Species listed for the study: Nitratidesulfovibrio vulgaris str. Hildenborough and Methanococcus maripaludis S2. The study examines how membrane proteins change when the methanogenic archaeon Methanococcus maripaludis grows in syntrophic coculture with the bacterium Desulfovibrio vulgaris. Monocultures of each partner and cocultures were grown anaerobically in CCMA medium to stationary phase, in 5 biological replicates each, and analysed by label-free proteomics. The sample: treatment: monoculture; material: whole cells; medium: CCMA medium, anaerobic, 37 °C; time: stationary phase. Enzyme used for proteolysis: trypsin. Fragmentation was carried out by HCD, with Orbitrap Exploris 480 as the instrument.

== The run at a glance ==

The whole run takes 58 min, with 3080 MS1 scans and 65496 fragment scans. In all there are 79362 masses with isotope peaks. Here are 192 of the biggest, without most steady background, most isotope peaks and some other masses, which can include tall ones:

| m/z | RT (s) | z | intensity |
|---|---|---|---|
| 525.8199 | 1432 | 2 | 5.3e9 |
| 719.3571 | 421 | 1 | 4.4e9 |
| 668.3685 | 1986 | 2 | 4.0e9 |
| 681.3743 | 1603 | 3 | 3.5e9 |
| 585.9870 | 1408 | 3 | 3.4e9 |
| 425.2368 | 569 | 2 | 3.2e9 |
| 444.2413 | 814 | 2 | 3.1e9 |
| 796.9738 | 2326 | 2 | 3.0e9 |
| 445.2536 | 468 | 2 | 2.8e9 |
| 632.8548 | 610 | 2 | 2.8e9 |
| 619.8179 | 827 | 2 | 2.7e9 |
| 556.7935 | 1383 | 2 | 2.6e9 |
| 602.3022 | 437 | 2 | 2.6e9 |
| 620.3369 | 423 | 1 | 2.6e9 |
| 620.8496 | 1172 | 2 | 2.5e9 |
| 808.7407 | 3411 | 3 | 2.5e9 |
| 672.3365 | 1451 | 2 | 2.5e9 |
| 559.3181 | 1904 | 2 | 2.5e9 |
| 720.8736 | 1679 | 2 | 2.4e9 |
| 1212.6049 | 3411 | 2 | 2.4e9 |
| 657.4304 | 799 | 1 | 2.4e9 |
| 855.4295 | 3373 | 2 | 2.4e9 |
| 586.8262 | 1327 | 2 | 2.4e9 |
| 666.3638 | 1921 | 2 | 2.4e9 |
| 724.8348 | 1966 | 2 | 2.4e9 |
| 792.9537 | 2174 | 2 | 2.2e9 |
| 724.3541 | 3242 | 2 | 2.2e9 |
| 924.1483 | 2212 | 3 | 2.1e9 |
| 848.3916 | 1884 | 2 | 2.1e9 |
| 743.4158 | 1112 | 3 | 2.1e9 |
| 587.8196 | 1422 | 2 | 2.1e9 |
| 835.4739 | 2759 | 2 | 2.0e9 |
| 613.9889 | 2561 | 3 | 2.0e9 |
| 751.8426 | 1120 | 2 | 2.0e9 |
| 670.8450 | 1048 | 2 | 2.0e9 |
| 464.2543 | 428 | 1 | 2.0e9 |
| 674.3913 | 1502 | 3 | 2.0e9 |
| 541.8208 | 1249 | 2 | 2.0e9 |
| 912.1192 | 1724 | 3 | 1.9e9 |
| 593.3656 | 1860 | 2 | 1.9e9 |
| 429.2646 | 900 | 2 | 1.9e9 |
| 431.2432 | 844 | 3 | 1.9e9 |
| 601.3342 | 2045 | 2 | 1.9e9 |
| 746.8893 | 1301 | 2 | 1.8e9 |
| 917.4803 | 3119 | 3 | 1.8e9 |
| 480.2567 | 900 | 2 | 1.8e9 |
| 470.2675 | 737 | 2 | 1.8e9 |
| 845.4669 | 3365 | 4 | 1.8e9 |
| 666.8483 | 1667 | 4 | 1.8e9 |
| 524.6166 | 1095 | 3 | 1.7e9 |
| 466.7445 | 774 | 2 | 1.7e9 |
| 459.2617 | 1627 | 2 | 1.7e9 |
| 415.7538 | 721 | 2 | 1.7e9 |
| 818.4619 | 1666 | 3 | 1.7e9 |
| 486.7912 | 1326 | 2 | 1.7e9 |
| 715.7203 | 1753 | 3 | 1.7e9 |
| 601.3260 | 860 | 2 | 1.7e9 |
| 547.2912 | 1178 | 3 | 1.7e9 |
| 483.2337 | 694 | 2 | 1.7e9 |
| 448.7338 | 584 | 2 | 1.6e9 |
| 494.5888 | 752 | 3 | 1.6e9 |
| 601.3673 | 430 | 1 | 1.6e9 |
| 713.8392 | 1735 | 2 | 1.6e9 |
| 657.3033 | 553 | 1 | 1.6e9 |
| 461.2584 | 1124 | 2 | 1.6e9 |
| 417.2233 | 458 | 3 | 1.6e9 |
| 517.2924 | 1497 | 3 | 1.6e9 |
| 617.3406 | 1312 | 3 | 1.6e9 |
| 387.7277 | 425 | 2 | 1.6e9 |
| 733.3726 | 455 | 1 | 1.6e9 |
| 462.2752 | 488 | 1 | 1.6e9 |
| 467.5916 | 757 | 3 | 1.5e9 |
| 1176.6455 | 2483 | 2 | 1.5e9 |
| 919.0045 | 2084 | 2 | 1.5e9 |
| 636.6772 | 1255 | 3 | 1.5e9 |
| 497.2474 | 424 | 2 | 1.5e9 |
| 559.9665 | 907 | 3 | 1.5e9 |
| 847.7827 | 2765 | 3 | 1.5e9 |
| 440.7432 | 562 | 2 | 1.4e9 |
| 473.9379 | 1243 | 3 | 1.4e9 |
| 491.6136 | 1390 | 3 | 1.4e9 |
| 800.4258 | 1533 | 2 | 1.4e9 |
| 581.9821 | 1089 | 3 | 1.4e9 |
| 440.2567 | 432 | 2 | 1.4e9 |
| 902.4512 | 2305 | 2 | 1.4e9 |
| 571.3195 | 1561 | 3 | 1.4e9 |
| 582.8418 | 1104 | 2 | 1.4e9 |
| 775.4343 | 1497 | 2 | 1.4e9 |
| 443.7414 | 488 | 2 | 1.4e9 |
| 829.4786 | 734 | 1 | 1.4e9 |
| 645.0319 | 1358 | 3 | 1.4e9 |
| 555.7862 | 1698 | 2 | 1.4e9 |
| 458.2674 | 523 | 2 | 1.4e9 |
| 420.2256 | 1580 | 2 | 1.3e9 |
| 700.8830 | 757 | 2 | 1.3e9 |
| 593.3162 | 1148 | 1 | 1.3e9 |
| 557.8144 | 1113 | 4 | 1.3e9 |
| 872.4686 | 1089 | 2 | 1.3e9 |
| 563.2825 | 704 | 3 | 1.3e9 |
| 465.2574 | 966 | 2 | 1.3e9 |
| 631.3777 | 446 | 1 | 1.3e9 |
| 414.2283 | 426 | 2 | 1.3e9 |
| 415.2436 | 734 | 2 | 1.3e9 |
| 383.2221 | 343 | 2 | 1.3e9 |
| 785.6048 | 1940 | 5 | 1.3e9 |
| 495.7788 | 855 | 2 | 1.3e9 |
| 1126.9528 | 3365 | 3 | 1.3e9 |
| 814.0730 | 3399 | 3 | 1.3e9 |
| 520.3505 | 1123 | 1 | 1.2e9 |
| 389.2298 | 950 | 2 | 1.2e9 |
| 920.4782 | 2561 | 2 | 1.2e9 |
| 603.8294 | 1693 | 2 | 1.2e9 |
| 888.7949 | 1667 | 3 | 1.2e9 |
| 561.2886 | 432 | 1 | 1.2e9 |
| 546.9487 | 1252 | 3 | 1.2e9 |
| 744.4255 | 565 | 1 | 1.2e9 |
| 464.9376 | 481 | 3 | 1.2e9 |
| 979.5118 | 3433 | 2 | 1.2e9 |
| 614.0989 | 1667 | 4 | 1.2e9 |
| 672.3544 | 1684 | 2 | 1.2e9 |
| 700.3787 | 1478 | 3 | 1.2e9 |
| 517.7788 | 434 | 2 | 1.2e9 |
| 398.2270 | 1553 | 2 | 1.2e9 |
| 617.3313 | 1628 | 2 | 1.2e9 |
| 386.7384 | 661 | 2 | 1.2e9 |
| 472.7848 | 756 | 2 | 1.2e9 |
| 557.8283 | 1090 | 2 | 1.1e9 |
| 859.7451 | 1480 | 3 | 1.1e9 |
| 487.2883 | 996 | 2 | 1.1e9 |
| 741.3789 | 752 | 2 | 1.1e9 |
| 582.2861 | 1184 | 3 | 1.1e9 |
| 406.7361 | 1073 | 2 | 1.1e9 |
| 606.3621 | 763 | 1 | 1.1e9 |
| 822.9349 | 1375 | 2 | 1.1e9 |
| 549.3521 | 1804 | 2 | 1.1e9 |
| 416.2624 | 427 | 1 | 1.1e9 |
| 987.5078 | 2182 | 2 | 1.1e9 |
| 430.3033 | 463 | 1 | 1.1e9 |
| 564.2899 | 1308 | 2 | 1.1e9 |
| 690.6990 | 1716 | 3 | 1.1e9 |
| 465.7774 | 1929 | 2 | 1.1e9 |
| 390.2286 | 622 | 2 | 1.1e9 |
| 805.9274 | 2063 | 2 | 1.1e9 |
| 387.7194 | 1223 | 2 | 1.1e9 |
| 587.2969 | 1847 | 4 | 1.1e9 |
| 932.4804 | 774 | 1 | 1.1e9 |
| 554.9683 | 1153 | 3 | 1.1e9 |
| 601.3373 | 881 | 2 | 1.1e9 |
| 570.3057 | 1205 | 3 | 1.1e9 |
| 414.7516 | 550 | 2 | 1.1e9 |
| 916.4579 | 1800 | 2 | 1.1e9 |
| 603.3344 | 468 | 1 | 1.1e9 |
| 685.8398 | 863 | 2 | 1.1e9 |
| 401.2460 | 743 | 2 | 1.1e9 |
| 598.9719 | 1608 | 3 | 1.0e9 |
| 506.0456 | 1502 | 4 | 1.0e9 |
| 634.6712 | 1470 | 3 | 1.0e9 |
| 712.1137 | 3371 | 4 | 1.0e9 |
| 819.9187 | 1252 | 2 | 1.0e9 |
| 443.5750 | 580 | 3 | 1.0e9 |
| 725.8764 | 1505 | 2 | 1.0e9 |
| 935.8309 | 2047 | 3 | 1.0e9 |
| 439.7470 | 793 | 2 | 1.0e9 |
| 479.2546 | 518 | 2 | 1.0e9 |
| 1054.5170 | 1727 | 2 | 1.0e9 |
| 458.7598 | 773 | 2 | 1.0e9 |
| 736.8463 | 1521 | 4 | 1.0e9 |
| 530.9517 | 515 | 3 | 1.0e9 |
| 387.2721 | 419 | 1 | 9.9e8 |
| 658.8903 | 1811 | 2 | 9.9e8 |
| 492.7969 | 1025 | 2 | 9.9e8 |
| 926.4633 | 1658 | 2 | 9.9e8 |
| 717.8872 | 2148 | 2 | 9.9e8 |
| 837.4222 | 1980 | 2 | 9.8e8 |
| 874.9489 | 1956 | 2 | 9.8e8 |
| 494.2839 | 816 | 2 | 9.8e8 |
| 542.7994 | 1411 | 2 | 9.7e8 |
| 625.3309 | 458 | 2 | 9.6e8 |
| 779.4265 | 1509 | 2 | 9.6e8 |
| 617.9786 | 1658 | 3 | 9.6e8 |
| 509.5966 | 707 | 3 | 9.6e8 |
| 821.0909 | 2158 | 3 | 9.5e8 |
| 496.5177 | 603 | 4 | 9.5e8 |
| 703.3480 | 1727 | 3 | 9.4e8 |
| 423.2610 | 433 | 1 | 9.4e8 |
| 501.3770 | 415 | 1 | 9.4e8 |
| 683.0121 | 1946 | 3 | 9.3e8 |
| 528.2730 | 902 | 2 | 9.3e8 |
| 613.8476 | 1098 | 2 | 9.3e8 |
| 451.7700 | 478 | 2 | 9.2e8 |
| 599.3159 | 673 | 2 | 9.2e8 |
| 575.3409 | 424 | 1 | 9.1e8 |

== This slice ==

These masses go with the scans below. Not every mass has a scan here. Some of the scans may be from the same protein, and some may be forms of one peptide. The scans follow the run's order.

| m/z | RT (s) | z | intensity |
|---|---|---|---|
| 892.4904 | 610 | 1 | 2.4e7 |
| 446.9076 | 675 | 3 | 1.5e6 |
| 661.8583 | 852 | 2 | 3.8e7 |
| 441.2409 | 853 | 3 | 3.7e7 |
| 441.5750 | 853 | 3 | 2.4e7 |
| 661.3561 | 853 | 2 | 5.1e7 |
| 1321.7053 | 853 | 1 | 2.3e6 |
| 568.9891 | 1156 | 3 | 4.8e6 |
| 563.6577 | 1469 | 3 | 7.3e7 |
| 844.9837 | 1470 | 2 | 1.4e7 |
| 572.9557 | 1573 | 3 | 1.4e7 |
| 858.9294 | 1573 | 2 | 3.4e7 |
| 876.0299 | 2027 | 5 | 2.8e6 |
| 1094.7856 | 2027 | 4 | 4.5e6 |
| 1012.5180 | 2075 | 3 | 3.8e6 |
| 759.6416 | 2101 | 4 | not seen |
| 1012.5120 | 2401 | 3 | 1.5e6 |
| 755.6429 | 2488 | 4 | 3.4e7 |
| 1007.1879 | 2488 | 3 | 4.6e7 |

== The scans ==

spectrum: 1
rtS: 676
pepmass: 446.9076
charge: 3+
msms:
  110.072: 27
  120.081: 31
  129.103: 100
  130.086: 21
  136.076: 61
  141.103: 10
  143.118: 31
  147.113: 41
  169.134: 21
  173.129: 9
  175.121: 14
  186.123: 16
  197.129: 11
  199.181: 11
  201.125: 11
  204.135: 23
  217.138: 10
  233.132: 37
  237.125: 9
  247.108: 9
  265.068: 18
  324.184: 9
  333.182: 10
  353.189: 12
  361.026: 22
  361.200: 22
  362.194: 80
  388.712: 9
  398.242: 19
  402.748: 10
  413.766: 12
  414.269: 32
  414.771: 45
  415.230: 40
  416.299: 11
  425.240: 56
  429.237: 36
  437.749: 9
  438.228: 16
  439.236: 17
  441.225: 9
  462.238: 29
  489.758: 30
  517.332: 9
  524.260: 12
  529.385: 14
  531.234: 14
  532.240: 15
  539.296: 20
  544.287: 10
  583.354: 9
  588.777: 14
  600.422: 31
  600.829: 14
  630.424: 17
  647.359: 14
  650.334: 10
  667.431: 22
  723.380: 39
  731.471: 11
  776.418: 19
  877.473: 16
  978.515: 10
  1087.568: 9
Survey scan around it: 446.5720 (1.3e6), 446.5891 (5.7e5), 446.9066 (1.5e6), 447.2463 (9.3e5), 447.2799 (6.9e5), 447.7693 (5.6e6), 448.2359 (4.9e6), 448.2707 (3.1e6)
Peak identities: y1 +K = 147.11, y2 +G = 204.14, y3 +E = 333.18, y7 = 776.42, y7^2 = 388.71, y8 +T = 877.47, y8^2 = 439.24, y9 +T = 978.52, y9^2 = 489.76, y10^2 +V = 539.30, y1-H2O = 129.10, y1-NH3 = 130.09, y2-H2O = 186.12, y4-NH3 = 429.24, b2-CH4SO = 197.13, b5-H2O = 544.29, a2 = 233.13, parent-CH4SO^3 = 425.24
Call: M[Oxidation]IVTTSDKIEGK isolated at M+1
Confidence: 99%
Close rivals: none in contention
Protein: Heavy metal-binding domain-containing protein (MMP0025, Q6M192)

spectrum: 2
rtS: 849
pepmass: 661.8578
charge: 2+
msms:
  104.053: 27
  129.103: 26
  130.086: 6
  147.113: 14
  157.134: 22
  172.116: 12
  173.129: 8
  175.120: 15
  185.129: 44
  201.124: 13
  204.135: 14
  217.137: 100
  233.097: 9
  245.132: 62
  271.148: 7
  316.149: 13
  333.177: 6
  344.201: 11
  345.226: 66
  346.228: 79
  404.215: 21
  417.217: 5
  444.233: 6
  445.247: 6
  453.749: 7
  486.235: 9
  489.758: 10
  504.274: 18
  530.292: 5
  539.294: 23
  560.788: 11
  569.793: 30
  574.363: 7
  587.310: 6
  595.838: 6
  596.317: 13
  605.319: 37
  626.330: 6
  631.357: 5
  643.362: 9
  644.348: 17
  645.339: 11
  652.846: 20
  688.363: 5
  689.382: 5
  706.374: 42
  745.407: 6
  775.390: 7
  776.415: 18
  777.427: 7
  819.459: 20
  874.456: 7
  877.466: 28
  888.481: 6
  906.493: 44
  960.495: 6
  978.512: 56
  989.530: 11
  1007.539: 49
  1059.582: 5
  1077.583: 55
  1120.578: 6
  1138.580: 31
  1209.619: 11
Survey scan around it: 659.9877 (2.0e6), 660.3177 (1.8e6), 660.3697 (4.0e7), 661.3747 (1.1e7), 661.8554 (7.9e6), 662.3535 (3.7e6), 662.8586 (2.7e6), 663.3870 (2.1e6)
Peak identities: y1 +K = 147.11, y2 +G = 204.14, y3 +E = 333.18, y5 +KI = 574.36, y6 +D = 689.38, y7 +S = 776.42, y8 +T = 877.47, y9 +T = 978.51, y9^2 = 489.76, y10 +V = 1077.58, y10^2 = 539.29, y11^2 +I = 595.84, b2 +MI = 245.13, b3 +V = 344.20, b4 +T = 445.25, b9 = 989.53, y1-H2O = 129.10, y1-NH3 = 130.09, y3-NH3 = 316.15, y9-H2O = 960.50, y10-H2O = 1059.58, y10-H2O^2 = 530.29, a2 = 217.14, parent-NH3^2 = 652.85, int VT-CO = 173.13, int VT = 201.12, imm M = 104.05
Call: MIVTTSDKIEGK isolated at M+1
Confidence: 99%
Close rivals: none in contention
Protein: Heavy metal-binding domain-containing protein (MMP0025, Q6M192)

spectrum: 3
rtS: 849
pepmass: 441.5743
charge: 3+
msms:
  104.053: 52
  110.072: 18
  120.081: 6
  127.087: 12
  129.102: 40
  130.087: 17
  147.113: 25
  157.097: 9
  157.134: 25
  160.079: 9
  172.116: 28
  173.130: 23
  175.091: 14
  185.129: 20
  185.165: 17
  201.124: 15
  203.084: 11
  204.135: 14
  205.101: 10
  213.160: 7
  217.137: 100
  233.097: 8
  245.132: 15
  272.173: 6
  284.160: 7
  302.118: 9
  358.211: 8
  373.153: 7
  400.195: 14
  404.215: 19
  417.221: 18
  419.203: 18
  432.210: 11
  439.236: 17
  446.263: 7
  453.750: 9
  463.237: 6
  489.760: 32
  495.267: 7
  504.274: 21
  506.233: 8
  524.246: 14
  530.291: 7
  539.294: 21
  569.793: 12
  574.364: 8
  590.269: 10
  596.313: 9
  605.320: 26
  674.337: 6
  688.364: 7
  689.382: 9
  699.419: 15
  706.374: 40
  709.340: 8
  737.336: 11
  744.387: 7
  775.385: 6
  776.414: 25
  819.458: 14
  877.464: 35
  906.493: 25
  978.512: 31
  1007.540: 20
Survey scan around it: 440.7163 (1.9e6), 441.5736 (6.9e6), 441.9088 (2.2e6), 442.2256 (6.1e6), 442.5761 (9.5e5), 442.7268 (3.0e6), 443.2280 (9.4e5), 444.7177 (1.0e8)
Peak identities: y1 +K = 147.11, y2 +G = 204.14, y4 +IE = 446.26, y6 +DK = 689.38, y7 +S = 776.41, y8 +T = 877.46, y8^2 = 439.24, y9 +T = 978.51, y9^2 = 489.76, y10^2 +V = 539.29, b2 +MI = 245.13, b9^2 = 495.27, y1-H2O = 129.10, y1-NH3 = 130.09, y10-H2O^2 = 530.29, a2 = 217.14, int TSDK = 432.21, imm M = 104.05
Call: MIVTTSDKIEGK isolated at M+1
Confidence: 99%
Close rivals: none in contention
Protein: Heavy metal-binding domain-containing protein (MMP0025, Q6M192)

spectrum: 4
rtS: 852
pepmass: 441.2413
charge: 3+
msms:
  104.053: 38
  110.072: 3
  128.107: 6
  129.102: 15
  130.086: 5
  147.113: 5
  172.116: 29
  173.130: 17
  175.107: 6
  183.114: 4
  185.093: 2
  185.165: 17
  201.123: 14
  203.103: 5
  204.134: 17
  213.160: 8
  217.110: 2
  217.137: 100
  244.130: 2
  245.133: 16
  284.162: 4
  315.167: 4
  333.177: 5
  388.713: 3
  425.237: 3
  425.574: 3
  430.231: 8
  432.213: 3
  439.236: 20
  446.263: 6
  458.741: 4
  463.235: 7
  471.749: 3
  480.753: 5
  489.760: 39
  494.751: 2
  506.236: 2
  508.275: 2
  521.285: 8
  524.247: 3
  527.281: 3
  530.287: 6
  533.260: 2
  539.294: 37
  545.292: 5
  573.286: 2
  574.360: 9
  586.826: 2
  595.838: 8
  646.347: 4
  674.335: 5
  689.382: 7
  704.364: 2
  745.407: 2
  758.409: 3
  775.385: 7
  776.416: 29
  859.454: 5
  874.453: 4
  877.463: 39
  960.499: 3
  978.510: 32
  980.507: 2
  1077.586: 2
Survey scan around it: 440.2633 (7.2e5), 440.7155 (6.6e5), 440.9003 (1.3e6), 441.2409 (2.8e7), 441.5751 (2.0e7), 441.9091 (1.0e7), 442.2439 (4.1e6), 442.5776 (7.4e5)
Peak identities: y1 +K = 147.11, y2 +G = 204.13, y3 +E = 333.18, y4 +I = 446.26, y5 +K = 574.36, y6 +D = 689.38, y7 +S = 776.42, y7^2 = 388.71, y8 +T = 877.46, y8^2 = 439.24, y9 +T = 978.51, y9^2 = 489.76, y10 +V = 1077.59, y10^2 = 539.29, y11^2 +I = 595.84, b2 +MI = 245.13, y1-H2O = 129.10, y1-NH3 = 130.09, y3-H2O = 315.17, y7-H2O = 758.41, y8-H2O = 859.45, y8-H2O^2 = 430.23, y9-H2O = 960.50, y9-H2O^2 = 480.75, y10-H2O^2 = 530.29, y11-H2O^2 = 586.83, a2 = 217.14, int VT-CO = 173.13, int TT-CO = 175.11, int VT-H2O = 183.11, int TT-H2O = 185.09, int IV-CO = 185.17, int VT = 201.12, int TT = 203.10, int IV = 213.16, int DK = 244.13, int TSDK = 432.21, imm M = 104.05
Call: MIVTTSDKIEGK
Confidence: 99%
Close rivals: none in contention
Protein: Heavy metal-binding domain-containing protein (MMP0025, Q6M192)

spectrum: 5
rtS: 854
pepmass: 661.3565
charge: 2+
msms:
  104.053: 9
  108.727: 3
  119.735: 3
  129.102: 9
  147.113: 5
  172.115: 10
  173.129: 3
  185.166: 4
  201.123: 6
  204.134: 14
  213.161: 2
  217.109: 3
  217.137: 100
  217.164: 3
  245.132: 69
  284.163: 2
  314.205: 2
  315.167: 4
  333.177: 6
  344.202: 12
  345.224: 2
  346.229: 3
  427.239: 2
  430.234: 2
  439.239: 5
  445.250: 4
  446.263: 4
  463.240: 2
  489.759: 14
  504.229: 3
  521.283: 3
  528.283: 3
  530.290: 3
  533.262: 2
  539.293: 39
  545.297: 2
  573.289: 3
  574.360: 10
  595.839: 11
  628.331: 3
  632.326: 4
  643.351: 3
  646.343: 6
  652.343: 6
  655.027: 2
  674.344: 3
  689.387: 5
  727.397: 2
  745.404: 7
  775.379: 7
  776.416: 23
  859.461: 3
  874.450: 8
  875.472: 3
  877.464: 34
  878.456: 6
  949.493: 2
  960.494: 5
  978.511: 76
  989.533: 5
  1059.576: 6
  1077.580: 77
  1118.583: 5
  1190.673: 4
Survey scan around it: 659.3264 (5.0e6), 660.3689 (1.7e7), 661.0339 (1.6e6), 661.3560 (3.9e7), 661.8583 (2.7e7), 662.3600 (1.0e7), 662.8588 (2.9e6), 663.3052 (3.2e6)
The same neutral mass as scan 4, in a different charge state and at about the same time. The peaks in common include scan 4's y7, y8, y8^2, y9, y9^2, y10, y10^2 and y11^2.
Peak identities: y1 +K = 147.11, y2 +G = 204.13, y3 +E = 333.18, y4 +I = 446.26, y5 +K = 574.36, y6 +D = 689.39, y7 +S = 776.42, y8 +T = 877.46, y8^2 = 439.24, y9 +T = 978.51, y9^2 = 489.76, y10 +V = 1077.58, y10^2 = 539.29, y11 +I = 1190.67, y11^2 = 595.84, b2 +MI = 245.13, b3 +V = 344.20, b4 +T = 445.25, b9 = 989.53, b10 +E = 1118.58, y1-H2O = 129.10, y3-H2O = 315.17, y8-H2O = 859.46, y8-H2O^2 = 430.23, y9-H2O = 960.49, y10-H2O = 1059.58, y10-H2O^2 = 530.29, b4-H2O = 427.24, b5-H2O = 528.28, a2 = 217.14, parent-H2O^2 = 652.34, int VT-CO = 173.13, int IV-CO = 185.17, int VT = 201.12, int IV = 213.16, int IVT = 314.21, imm M = 104.05
Call: MIVTTSDKIEGK
Confidence: 99%
Close rivals: none in contention
Protein: Heavy metal-binding domain-containing protein (MMP0025, Q6M192)

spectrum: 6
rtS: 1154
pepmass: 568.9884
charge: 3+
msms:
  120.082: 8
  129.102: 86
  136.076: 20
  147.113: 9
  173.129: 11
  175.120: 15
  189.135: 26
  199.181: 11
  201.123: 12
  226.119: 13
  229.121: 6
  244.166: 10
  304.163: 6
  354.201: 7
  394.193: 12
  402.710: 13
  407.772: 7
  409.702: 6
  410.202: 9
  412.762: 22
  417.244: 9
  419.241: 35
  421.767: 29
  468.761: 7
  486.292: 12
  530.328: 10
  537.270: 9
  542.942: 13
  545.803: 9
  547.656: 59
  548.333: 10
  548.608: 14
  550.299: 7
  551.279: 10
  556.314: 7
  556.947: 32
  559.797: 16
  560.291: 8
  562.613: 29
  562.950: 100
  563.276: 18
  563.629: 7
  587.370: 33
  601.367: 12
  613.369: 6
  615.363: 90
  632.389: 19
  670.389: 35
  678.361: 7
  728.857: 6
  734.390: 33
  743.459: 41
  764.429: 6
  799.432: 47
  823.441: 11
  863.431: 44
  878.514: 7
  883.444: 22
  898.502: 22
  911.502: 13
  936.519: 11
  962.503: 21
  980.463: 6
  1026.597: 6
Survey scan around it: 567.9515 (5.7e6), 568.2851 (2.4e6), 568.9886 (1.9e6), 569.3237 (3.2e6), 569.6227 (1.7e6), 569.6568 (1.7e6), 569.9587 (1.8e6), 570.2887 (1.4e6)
Peak identities: y1 +R = 175.12, y2 +E = 304.16, y3 +I = 417.24, y4 +L = 530.33, y6 +GM[Oxidation] = 734.39, y7 +E = 863.43, y8 +V = 962.50, y9^2 +K = 545.80, b3 +RVY = 419.24, b5 +PV = 615.36, b6 +K = 743.46, b7^2 +V = 421.77, b8^2 +E = 486.29, y5-CH4SO = 613.37, y6-CH4SO = 670.39, y7-CH4SO = 799.43, y8-CH4SO = 898.50, y9-CH4SO = 1026.60, b7-H2O^2 = 412.76, a5 = 587.37, parent-CH4SO^3 = 547.66, imm Y = 136.08
Call: RVYPVKVEGM[Oxidation]LIER
Confidence: 99%
Close rivals: none in contention
Protein: AMP phosphorylase (MMP0327, Q6M0E4) (or a close relative)

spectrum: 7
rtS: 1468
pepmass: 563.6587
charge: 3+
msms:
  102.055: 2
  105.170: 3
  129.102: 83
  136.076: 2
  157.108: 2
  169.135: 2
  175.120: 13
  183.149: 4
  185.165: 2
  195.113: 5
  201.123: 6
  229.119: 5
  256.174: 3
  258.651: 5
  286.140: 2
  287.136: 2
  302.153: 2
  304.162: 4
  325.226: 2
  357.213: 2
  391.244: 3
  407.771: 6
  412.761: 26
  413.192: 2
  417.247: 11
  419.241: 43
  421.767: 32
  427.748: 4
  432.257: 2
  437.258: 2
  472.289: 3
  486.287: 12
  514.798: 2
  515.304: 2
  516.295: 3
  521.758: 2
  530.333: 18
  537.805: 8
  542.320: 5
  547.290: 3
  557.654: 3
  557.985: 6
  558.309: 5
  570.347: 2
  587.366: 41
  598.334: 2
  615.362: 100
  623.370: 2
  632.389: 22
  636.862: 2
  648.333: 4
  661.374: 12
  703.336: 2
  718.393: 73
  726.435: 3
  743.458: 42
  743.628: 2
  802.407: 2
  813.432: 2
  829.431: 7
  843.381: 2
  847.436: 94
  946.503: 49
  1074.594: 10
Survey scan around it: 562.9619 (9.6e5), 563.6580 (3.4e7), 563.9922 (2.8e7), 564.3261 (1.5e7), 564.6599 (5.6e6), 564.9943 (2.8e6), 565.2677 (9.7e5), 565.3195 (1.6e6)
Against scan 6, the neutral mass is about 15.99 Da lighter. Recurring here: scan 6's b5, b6, b7^2, b8^2, y1, y2, y3 and y4. Moved by the same mass, divided by the ion's charge: scan 6's y6 to 718.39, y7 to 847.44, y8 to 946.50, y9^2 to 537.81.
Peak identities: y1 +R = 175.12, y2 +E = 304.16, y3 +I = 417.25, y4 +L = 530.33, y5 +M = 661.37, y6 +G = 718.39, y7 +E = 847.44, y8 +V = 946.50, y9 +K = 1074.59, y9^2 = 537.81, b2 +RV = 256.17, b3 +Y = 419.24, b4 +P = 516.30, b4^2 = 258.65, b5 +V = 615.36, b6 +K = 743.46, b7^2 +V = 421.77, b8^2 +E = 486.29, b9^2 +G = 514.80, b11^2 +ML = 636.86, y1-H2O = 157.11, y2-NH3 = 287.14, y7-H2O = 829.43, b5-NH3 = 598.33, b6-NH3 = 726.44, b7-H2O^2 = 412.76, a3 = 391.24, a5 = 587.37, parent-H2O^3 = 557.65, parent-NH3^3 = 557.99, int VE-CO = 201.12, int VE = 229.12, int VEG = 286.14, int GML = 302.15, int PVK = 325.23, int KVE = 357.21, imm E = 102.06, imm Y = 136.08, b9^2 isotope = 515.30
Call: RVYPVKVEGMLIER
Confidence: 99%
Close rivals: none in contention
Protein: AMP phosphorylase (MMP0327, Q6M0E4) (or a close relative)

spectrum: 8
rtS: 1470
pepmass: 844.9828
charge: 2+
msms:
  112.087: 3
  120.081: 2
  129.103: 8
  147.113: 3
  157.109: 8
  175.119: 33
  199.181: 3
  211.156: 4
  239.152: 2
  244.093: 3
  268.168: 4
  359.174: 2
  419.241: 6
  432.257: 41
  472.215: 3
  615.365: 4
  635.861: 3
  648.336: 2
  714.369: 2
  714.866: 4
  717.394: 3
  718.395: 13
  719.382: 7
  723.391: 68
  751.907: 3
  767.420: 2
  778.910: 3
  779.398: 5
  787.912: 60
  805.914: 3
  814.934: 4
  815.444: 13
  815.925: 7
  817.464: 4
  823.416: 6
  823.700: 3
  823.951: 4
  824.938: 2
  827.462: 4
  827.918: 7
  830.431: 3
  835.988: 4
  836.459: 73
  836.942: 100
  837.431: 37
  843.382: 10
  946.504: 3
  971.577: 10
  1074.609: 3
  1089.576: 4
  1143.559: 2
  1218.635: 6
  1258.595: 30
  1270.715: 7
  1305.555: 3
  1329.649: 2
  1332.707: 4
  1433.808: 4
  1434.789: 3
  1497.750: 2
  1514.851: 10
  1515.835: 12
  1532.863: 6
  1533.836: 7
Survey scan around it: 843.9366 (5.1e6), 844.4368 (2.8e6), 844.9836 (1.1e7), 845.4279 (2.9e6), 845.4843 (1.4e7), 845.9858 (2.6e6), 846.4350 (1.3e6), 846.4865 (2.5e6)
Same neutral mass as scan 7, at another charge and at about the same time. The peaks in common include scan 7's b3, b5, y1, y6, y8 and y9.
Peak identities: y1 +R = 175.12, y6 = 718.40, y8 +VE = 946.50, y9 +K = 1074.61, y11 +PV = 1270.72, y11^2 = 635.86, y12 +Y = 1433.81, y12^2 = 717.39, y13 +V = 1532.86, b3 +RVY = 419.24, b5 +PV = 615.37, b8 +KVE = 971.58, b13 = 1514.85, y1-H2O = 157.11, y13-NH3 = 1515.84, b2-NH3 = 239.15, parent-H2O^2 = 835.99, parent-NH3^2 = 836.46, imm R-NH3 = 112.09
Call: RVYPVKVEGMLIER
Confidence: 98%
Close rivals: none in contention
Protein: AMP phosphorylase (MMP0327, Q6M0E4) (or a close relative)

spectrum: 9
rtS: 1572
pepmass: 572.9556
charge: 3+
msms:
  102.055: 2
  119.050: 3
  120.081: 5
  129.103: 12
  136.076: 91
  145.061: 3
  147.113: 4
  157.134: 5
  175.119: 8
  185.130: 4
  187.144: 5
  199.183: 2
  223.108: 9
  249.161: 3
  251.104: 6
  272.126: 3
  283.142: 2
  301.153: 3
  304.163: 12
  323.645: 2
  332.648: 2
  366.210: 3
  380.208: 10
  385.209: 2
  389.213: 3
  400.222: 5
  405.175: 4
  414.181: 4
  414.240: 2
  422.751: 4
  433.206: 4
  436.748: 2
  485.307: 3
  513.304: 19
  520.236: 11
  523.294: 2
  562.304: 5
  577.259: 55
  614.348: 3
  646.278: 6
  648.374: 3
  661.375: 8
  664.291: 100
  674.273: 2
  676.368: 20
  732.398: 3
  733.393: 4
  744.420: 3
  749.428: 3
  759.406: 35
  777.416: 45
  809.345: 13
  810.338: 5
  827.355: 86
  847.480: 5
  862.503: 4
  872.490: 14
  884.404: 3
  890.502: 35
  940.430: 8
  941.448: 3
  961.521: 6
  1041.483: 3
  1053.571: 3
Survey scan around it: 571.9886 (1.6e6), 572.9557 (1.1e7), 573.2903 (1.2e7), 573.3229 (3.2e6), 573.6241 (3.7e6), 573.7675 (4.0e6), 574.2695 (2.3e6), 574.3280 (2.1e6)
Peak identities: y1 +R = 175.12, y2 +E = 304.16, y3 +E = 433.21, y4 +S = 520.24, y5 +G = 577.26, y6 +S = 664.29, y6^2 = 332.65, y7 +Y = 827.36, y7^2 = 414.18, y8 +I = 940.43, y9 +T = 1041.48, b3 +KGD = 301.15, b4 +V = 400.22, b5 +L = 513.30, b6 +Y = 676.37, b7 +T = 777.42, b7^2 = 389.21, b8 +I = 890.50, b9 +Y = 1053.57, y6-H2O = 646.28, y6-H2O^2 = 323.65, y7-H2O = 809.35, y7-H2O^2 = 405.18, b3-H2O = 283.14, b7-H2O = 759.41, b7-H2O^2 = 380.21, b8-H2O = 872.49, b8-H2O^2 = 436.75, a5 = 485.31, a6 = 648.37, a8 = 862.50, int SG = 145.06, int YS-CO = 223.11, int YS = 251.10, int GDV = 272.13, int GDVL = 385.21, imm E = 102.06, imm Y = 136.08
Call: KGDVLYTIYSGSEER
Confidence: 99%
Close rivals: none in contention
Protein: AMP phosphorylase (MMP0327, Q6M0E4)

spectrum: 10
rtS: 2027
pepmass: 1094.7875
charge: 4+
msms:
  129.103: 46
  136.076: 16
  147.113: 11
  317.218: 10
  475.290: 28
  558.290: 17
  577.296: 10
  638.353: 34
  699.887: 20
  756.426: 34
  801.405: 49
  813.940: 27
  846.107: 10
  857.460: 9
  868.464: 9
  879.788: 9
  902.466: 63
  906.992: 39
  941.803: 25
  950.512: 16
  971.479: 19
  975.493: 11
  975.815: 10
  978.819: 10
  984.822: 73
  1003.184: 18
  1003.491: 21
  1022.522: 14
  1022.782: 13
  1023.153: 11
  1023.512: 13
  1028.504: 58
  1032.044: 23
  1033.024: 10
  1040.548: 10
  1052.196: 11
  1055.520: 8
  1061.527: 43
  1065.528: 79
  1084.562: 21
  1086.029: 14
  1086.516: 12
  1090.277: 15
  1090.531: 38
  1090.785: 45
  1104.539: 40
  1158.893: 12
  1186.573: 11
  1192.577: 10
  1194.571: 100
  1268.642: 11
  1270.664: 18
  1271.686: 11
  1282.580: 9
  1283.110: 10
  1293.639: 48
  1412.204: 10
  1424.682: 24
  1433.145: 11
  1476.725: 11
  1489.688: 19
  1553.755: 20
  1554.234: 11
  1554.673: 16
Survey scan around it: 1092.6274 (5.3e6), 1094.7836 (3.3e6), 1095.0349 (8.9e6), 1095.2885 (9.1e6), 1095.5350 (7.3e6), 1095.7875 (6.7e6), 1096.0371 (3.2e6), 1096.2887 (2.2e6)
Peak identities: y1 +K = 147.11, y3 +AV = 317.22, y5 +GT = 475.29, y6 +Y = 638.35, y7 +Y = 801.41, y8 +T = 902.47, y9 +Y = 1065.53, y10 +E = 1194.57, y11 +V = 1293.64, y12 +M = 1424.68, y22^2 = 1282.58, y25^2 +DSV = 1433.15, y26^2 +L = 1489.69, y27^2 +K = 1553.76, b15^2 = 756.43, b16^2 +D = 813.94, b18^2 +SV = 906.99, b20^2 +SY = 1032.04, b24^2 = 1268.64, b24^3 = 846.11, b25^3 +T = 879.79, b27^2 +GE = 1412.20, b27^3 = 941.80, b28^2 +E = 1476.73, b28^3 = 984.82, b29^3 +M = 1028.50, b30^3 +V = 1061.53, b31^3 +E = 1104.54, b32^3 +Y = 1158.89, b33^3 +T = 1192.58, y1-H2O = 129.10, b20-NH3^2 = 1023.51, parent-H2O^4 = 1090.28, parent-NH3^4 = 1090.53, imm Y = 136.08, parent-NH3^4 isotope = 1090.79
Call: KGNEDGADAIISVKLDSVSYKSEETGEEMVEYTYYGTAVK
Confidence: 90%
Close rivals: none in contention
Protein: a variant or close relative of Heavy metal-binding domain-containing protein (MMP0025, Q6M192)

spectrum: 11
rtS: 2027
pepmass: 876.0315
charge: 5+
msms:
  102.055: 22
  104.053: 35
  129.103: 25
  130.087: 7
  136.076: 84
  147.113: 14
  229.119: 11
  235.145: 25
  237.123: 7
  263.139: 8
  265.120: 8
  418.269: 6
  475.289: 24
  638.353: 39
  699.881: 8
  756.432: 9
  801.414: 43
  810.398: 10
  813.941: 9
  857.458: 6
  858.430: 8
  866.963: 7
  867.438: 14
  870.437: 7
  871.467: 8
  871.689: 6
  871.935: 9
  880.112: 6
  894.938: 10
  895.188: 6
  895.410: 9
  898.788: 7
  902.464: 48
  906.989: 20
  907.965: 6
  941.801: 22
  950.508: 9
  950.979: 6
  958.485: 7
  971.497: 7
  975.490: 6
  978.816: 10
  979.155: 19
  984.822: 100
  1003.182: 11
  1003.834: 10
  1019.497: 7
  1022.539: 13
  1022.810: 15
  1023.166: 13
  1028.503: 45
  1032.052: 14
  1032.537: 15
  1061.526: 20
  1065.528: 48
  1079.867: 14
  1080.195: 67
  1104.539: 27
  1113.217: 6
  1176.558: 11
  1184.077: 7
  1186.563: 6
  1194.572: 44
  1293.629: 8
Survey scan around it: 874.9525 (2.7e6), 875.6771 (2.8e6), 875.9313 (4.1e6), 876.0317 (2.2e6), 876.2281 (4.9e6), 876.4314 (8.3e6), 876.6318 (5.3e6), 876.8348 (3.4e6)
The same neutral mass as scan 10, at another charge and at about the same time. Shared peaks include that scan's y1, y5, y6, y7, y8, y9, y10 and y11.
Peak identities: y1 +K = 147.11, y4 +TAV = 418.27, y5 +G = 475.29, y6 +Y = 638.35, y7 +Y = 801.41, y8 +T = 902.46, y9 +Y = 1065.53, y10 +E = 1194.57, y11 +V = 1293.63, b26^3 = 898.79, b27^3 +E = 941.80, b28^3 +E = 984.82, b29^3 +M = 1028.50, b30^3 +V = 1061.53, b31^3 +E = 1104.54, y1-H2O = 129.10, y1-NH3 = 130.09, y10-H2O = 1176.56, int LD = 229.12, int YT-CO = 237.12, int YT = 265.12, imm E = 102.06, imm M = 104.05, imm Y = 136.08
Call: KGNEDGADAIISVKLDSVSYKSEETGEEMVEYTYYGTAVK
Confidence: 90%
Close rivals: none in contention
Protein: a variant or close relative of Heavy metal-binding domain-containing protein (MMP0025, Q6M192)

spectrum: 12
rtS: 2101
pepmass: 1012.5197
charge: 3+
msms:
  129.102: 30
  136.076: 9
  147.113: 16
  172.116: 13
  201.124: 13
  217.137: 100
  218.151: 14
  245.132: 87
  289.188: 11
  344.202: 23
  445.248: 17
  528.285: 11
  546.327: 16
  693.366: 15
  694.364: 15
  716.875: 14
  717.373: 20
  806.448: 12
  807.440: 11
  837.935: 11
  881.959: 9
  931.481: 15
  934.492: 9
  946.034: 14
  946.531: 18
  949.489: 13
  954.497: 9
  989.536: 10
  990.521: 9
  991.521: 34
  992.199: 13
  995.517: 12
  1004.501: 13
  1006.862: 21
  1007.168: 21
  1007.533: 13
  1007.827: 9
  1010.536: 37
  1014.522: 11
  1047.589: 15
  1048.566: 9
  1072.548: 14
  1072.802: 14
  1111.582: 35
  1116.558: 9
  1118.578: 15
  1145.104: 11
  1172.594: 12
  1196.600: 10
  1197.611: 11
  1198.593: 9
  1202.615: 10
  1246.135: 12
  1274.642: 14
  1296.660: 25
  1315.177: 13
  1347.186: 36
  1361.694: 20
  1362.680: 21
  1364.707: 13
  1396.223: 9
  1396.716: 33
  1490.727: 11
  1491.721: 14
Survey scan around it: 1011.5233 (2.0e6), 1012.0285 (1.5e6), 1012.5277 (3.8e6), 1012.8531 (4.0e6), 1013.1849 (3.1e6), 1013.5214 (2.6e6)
Against scan 4, the neutral mass is about 1713.84 Da heavier. Recurring here: scan 4's b2 and y1. Shifted by that mass, divided by the ion's charge: scan 4's y10^2 to 1396.22 (y26^2 here).
Peak identities: y1 +K = 147.11, y2 +A = 218.15, y3 +A = 289.19, y6 +GSL = 546.33, y7 +M[Oxidation] = 693.37, y8 +I = 806.45, y10 +GF = 1010.54, y11 +T = 1111.58, y12 +Y = 1274.64, y13 +S = 1361.69, y14 +E = 1490.73, y26^2 = 1396.22, b2 +MI = 245.13, b3 +V = 344.20, b4 +T = 445.25, b9 = 989.54, b10 +E = 1118.58, b13^2 +GKE = 716.88, b15^2 +IE = 837.94, y1-H2O = 129.10, y2-NH3 = 201.12, y11-CH4SO = 1047.59, b5-H2O = 528.29, b18-H2O^2 = 1004.50, a2 = 217.14, imm Y = 136.08, b13^2 isotope = 717.37, y14 isotope = 1491.72
Call: MIVTTSDKIEGKEIESYTGFIM[Oxidation]GSLAAK
Confidence: 99%
Close rivals: none in contention
Protein: Heavy metal-binding domain-containing protein (MMP0025, Q6M192)

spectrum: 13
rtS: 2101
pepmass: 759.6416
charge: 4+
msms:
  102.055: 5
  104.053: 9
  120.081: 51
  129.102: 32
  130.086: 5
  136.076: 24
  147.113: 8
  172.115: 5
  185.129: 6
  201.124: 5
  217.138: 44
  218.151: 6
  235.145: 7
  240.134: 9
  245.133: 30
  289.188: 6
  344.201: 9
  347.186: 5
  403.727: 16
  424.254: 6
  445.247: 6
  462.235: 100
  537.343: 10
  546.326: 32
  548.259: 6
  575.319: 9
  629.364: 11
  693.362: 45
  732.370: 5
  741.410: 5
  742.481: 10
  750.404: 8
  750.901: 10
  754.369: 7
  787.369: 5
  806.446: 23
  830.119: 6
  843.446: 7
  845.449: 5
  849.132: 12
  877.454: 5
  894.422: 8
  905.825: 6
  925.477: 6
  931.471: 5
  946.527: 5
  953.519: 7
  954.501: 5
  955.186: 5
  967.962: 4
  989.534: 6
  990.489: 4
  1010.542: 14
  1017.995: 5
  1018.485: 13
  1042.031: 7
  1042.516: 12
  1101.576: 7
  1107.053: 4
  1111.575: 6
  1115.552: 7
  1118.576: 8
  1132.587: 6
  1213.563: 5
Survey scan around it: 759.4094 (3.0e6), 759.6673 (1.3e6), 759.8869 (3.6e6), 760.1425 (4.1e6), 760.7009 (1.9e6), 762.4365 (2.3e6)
Same neutral mass as scan 12, in a different charge state and at about the same time. Shared peaks include scan 12's y1, y2, y3, y6, y7, y8, y10 and y11.
Peak identities: y1 +K = 147.11, y2 +A = 218.15, y3 +A = 289.19, y6 +GSL = 546.33, y7 +M[Oxidation] = 693.36, y7^2 = 347.19, y8 +I = 806.45, y8^2 = 403.73, y9 +F = 953.52, y10 +G = 1010.54, y11 +T = 1111.58, b2 +MI = 245.13, b3 +V = 344.20, b4 +T = 445.25, b9 = 989.53, b10 +E = 1118.58, b19^2 = 1042.03, b20^2 +F = 1115.55, y1-H2O = 129.10, y1-NH3 = 130.09, y2-NH3 = 201.12, y7-CH4SO = 629.36, b20-NH3^2 = 1107.05, a2 = 217.14, int LA = 185.13, imm E = 102.06, imm M = 104.05, imm F = 120.08, imm Y = 136.08
Call: MIVTTSDKIEGKEIESYTGFIM[Oxidation]GSLAAK
Confidence: 99%
Close rivals: none in contention
Protein: Heavy metal-binding domain-containing protein (MMP0025, Q6M192)

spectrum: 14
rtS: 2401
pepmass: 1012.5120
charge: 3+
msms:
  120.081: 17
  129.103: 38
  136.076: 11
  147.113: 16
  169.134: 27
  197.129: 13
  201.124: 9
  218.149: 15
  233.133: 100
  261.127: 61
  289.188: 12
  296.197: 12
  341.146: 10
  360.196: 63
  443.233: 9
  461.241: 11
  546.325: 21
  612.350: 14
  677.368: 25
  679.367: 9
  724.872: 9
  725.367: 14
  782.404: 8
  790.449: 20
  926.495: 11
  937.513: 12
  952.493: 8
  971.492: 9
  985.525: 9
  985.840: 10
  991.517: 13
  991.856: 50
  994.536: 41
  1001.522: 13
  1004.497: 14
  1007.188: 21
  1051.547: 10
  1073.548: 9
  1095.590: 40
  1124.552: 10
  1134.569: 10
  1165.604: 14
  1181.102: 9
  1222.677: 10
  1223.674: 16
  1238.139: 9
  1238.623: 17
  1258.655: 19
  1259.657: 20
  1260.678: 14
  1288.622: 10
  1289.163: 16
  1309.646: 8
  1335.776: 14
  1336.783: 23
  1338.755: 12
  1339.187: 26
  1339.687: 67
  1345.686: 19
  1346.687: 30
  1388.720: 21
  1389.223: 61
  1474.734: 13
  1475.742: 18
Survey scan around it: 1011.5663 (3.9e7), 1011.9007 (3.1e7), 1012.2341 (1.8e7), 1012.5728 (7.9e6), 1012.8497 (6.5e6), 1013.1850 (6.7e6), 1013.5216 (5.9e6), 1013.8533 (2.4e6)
Same precursor as scan 12, but 5 min later. A modification may sit on another residue here, which would move the fragments between the two sites. Shared peaks include scan 12's y1, y2, y3 and y6.
Peak identities: y1 +K = 147.11, y2 +A = 218.15, y3 +A = 289.19, y6 +GSL = 546.33, y7 +M = 677.37, y8 +I = 790.45, y9 +F = 937.51, y10 +G = 994.54, y11 +T = 1095.59, y12 +Y = 1258.66, y13 +S = 1345.69, y14 +E = 1474.73, b2 +M[Oxidation]I = 261.13, b3 +V = 360.20, b4 +T = 461.24, b10 = 1134.57, b13^2 +GKE = 724.87, y1-H2O = 129.10, y2-NH3 = 201.12, b2-CH4SO = 197.13, b3-CH4SO = 296.20, b4-H2O = 443.23, a2 = 233.13, imm F = 120.08, imm Y = 136.08, b13^2 isotope = 725.37, y12 isotope = 1259.66, y13 isotope = 1346.69, y14 isotope = 1475.74
Call: M[Oxidation]IVTTSDKIEGKEIESYTGFIMGSLAAK
Confidence: 90%
Close rivals: none in contention
Protein: Heavy metal-binding domain-containing protein (MMP0025, Q6M192)

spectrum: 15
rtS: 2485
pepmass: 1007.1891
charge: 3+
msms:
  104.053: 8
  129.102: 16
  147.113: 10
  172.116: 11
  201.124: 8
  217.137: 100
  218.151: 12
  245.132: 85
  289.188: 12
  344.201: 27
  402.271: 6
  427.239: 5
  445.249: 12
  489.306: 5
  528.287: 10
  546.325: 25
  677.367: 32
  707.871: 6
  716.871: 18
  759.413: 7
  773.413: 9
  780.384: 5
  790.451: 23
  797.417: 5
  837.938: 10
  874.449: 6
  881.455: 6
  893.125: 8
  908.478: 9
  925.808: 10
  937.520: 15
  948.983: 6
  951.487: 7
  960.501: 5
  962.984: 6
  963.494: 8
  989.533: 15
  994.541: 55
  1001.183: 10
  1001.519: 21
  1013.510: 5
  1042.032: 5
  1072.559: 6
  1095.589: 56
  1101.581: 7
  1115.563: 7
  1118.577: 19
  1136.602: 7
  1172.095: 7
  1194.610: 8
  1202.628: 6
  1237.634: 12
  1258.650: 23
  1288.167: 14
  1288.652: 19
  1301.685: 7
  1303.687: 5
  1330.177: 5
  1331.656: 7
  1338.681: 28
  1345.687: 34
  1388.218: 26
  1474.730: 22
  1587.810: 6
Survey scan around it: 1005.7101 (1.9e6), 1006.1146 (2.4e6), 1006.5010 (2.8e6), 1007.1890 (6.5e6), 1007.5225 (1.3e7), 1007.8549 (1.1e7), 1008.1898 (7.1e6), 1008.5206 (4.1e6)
Against scan 14, the neutral mass is about 15.97 Da lighter. The peaks in common include scan 14's y7, y8, y9, y10, y11, y12, y13 and y14. Moved by the same mass, divided by the ion's charge: that scan's b10 to 1118.58, b13^2 to 716.87.
Peak identities: y1 +K = 147.11, y2 +A = 218.15, y3 +A = 289.19, y4 +L = 402.27, y5 +S = 489.31, y6 +G = 546.33, y7 +M = 677.37, y8 +I = 790.45, y9 +F = 937.52, y10 +G = 994.54, y11 +T = 1095.59, y12 +Y = 1258.65, y13 +S = 1345.69, y14 +E = 1474.73, y15 +I = 1587.81, y18^2 +GKE = 951.49, y20^2 +IE = 1072.56, y21^2 +K = 1136.60, y24^2 +TSD = 1288.17, y25^2 +T = 1338.68, y26^2 +V = 1388.22, y26^3 = 925.81, b2 +MI = 245.13, b3 +V = 344.20, b4 +T = 445.25, b9 = 989.53, b10 +E = 1118.58, b12 +GK = 1303.69, b13^2 +E = 716.87, b14^2 +I = 773.41, b15^2 +E = 837.94, b16^2 +S = 881.46, b17^2 +Y = 962.98, b18^2 +T = 1013.51, b20^2 +GF = 1115.56, b21^2 +I = 1172.10, y1-H2O = 129.10, y2-NH3 = 201.12, y25-NH3^2 = 1330.18, b4-H2O = 427.24, b5-H2O = 528.29, b13-H2O^2 = 707.87, a2 = 217.14, parent-H2O^3 = 1001.18, parent-NH3^3 = 1001.52, imm M = 104.05
Call: MIVTTSDKIEGKEIESYTGFIMGSLAAK
Confidence: 99%
Close rivals: none in contention
Protein: Heavy metal-binding domain-containing protein (MMP0025, Q6M192)

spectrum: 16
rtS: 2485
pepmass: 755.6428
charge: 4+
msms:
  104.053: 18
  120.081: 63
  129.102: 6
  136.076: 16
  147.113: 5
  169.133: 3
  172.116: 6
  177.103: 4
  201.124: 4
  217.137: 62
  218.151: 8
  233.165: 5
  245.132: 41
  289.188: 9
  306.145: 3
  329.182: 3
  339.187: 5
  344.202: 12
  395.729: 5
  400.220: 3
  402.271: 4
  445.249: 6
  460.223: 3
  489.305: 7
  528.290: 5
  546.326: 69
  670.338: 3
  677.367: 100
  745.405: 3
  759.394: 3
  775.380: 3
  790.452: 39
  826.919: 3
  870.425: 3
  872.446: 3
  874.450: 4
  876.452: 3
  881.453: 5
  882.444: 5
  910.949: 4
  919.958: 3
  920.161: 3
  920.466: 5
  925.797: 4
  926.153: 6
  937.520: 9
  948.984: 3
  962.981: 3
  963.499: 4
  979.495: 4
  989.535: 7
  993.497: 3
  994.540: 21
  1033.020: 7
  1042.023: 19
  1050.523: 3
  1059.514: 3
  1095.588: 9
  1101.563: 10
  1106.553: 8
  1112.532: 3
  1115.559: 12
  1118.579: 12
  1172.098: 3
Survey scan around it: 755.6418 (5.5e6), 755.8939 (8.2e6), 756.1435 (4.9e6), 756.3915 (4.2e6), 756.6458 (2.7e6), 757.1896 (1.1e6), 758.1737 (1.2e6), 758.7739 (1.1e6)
The same neutral mass as scan 15, at another charge and at about the same time. Recurring here: that scan's y4, y5, y6, y7, y8, y9, y10 and y11.
Peak identities: y1 +K = 147.11, y2 +A = 218.15, y3 +A = 289.19, y4 +L = 402.27, y5 +S = 489.31, y6 +G = 546.33, y7 +M = 677.37, y7^2 = 339.19, y8 +I = 790.45, y8^2 = 395.73, y9 +F = 937.52, y10 +G = 994.54, y11 +T = 1095.59, y27^3 = 963.50, b2 +MI = 245.13, b3 +V = 344.20, b4 +T = 445.25, b8 = 876.45, b9 +I = 989.54, b10 +E = 1118.58, b16^2 = 881.45, b17^2 +Y = 962.98, b19^2 +TG = 1042.02, b20^2 +F = 1115.56, b21^2 +I = 1172.10, y1-H2O = 129.10, y2-NH3 = 201.12, b5-H2O = 528.29, b16-H2O^2 = 872.45, b19-H2O^2 = 1033.02, b20-H2O^2 = 1106.55, a2 = 217.14, int TGF = 306.15, int GSLA = 329.18, imm M = 104.05, imm F = 120.08, imm Y = 136.08
Call: MIVTTSDKIEGKEIESYTGFIMGSLAAK
Confidence: 99%
Close rivals: none in contention
Protein: Heavy metal-binding domain-containing protein (MMP0025, Q6M192)

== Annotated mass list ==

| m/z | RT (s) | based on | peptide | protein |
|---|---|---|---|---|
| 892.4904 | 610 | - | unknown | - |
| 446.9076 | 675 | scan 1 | M[Oxidation]IVTTSDKIEGK isolated at M+1 | Heavy metal-binding domain-containing protein (Q6M192) |
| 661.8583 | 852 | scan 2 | MIVTTSDKIEGK isolated at M+1 | Heavy metal-binding domain-containing protein (Q6M192) |
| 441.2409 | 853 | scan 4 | MIVTTSDKIEGK | Heavy metal-binding domain-containing protein (Q6M192) |
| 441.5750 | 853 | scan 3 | MIVTTSDKIEGK isolated at M+1 | Heavy metal-binding domain-containing protein (Q6M192) |
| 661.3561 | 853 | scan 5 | MIVTTSDKIEGK | Heavy metal-binding domain-containing protein (Q6M192) |
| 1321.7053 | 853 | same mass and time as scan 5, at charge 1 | MIVTTSDKIEGK | Heavy metal-binding domain-containing protein (Q6M192) |
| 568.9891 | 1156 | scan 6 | RVYPVKVEGM[Oxidation]LIER | MMP0327 (or a close relative) |
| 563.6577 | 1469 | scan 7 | RVYPVKVEGMLIER | MMP0327 (or a close relative) |
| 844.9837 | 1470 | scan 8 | RVYPVKVEGMLIER | MMP0327 (or a close relative) |
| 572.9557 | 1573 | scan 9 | KGDVLYTIYSGSEER | MMP0327 |
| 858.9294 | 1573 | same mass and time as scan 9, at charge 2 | KGDVLYTIYSGSEER | MMP0327 |
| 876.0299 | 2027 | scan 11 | KGNEDGADAIISVKLDSVSYKSEETGEEMVEYTYYGTAVK | a variant or close relative of Heavy metal-binding domain-containing protein (Q6M192) |
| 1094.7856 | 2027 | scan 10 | KGNEDGADAIISVKLDSVSYKSEETGEEMVEYTYYGTAVK | a variant or close relative of Heavy metal-binding domain-containing protein (Q6M192) |
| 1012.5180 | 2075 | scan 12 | MIVTTSDKIEGKEIESYTGFIM[Oxidation]GSLAAK | Heavy metal-binding domain-containing protein (Q6M192) |
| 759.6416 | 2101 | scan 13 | MIVTTSDKIEGKEIESYTGFIM[Oxidation]GSLAAK | Heavy metal-binding domain-containing protein (Q6M192) |
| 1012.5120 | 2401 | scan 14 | M[Oxidation]IVTTSDKIEGKEIESYTGFIMGSLAAK | Heavy metal-binding domain-containing protein (Q6M192) |
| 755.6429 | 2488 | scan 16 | MIVTTSDKIEGKEIESYTGFIMGSLAAK | Heavy metal-binding domain-containing protein (Q6M192) |
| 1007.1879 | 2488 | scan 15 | MIVTTSDKIEGKEIESYTGFIMGSLAAK | Heavy metal-binding domain-containing protein (Q6M192) |

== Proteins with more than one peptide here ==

- Scans 1, 2, 3, 4, 5, 10, 11, 12, 13, 14, 15 and 16: 3 peptides of Heavy metal-binding domain-containing protein (MMP0025, Q6M192) or of its close relatives.
- Scans 6, 7, 8 and 9: 2 peptides of AMP phosphorylase (MMP0327, Q6M0E4). These scans cover residues 464-478 and 488-501 of its 505 residues. 1 of the peptides could also come from a close relative.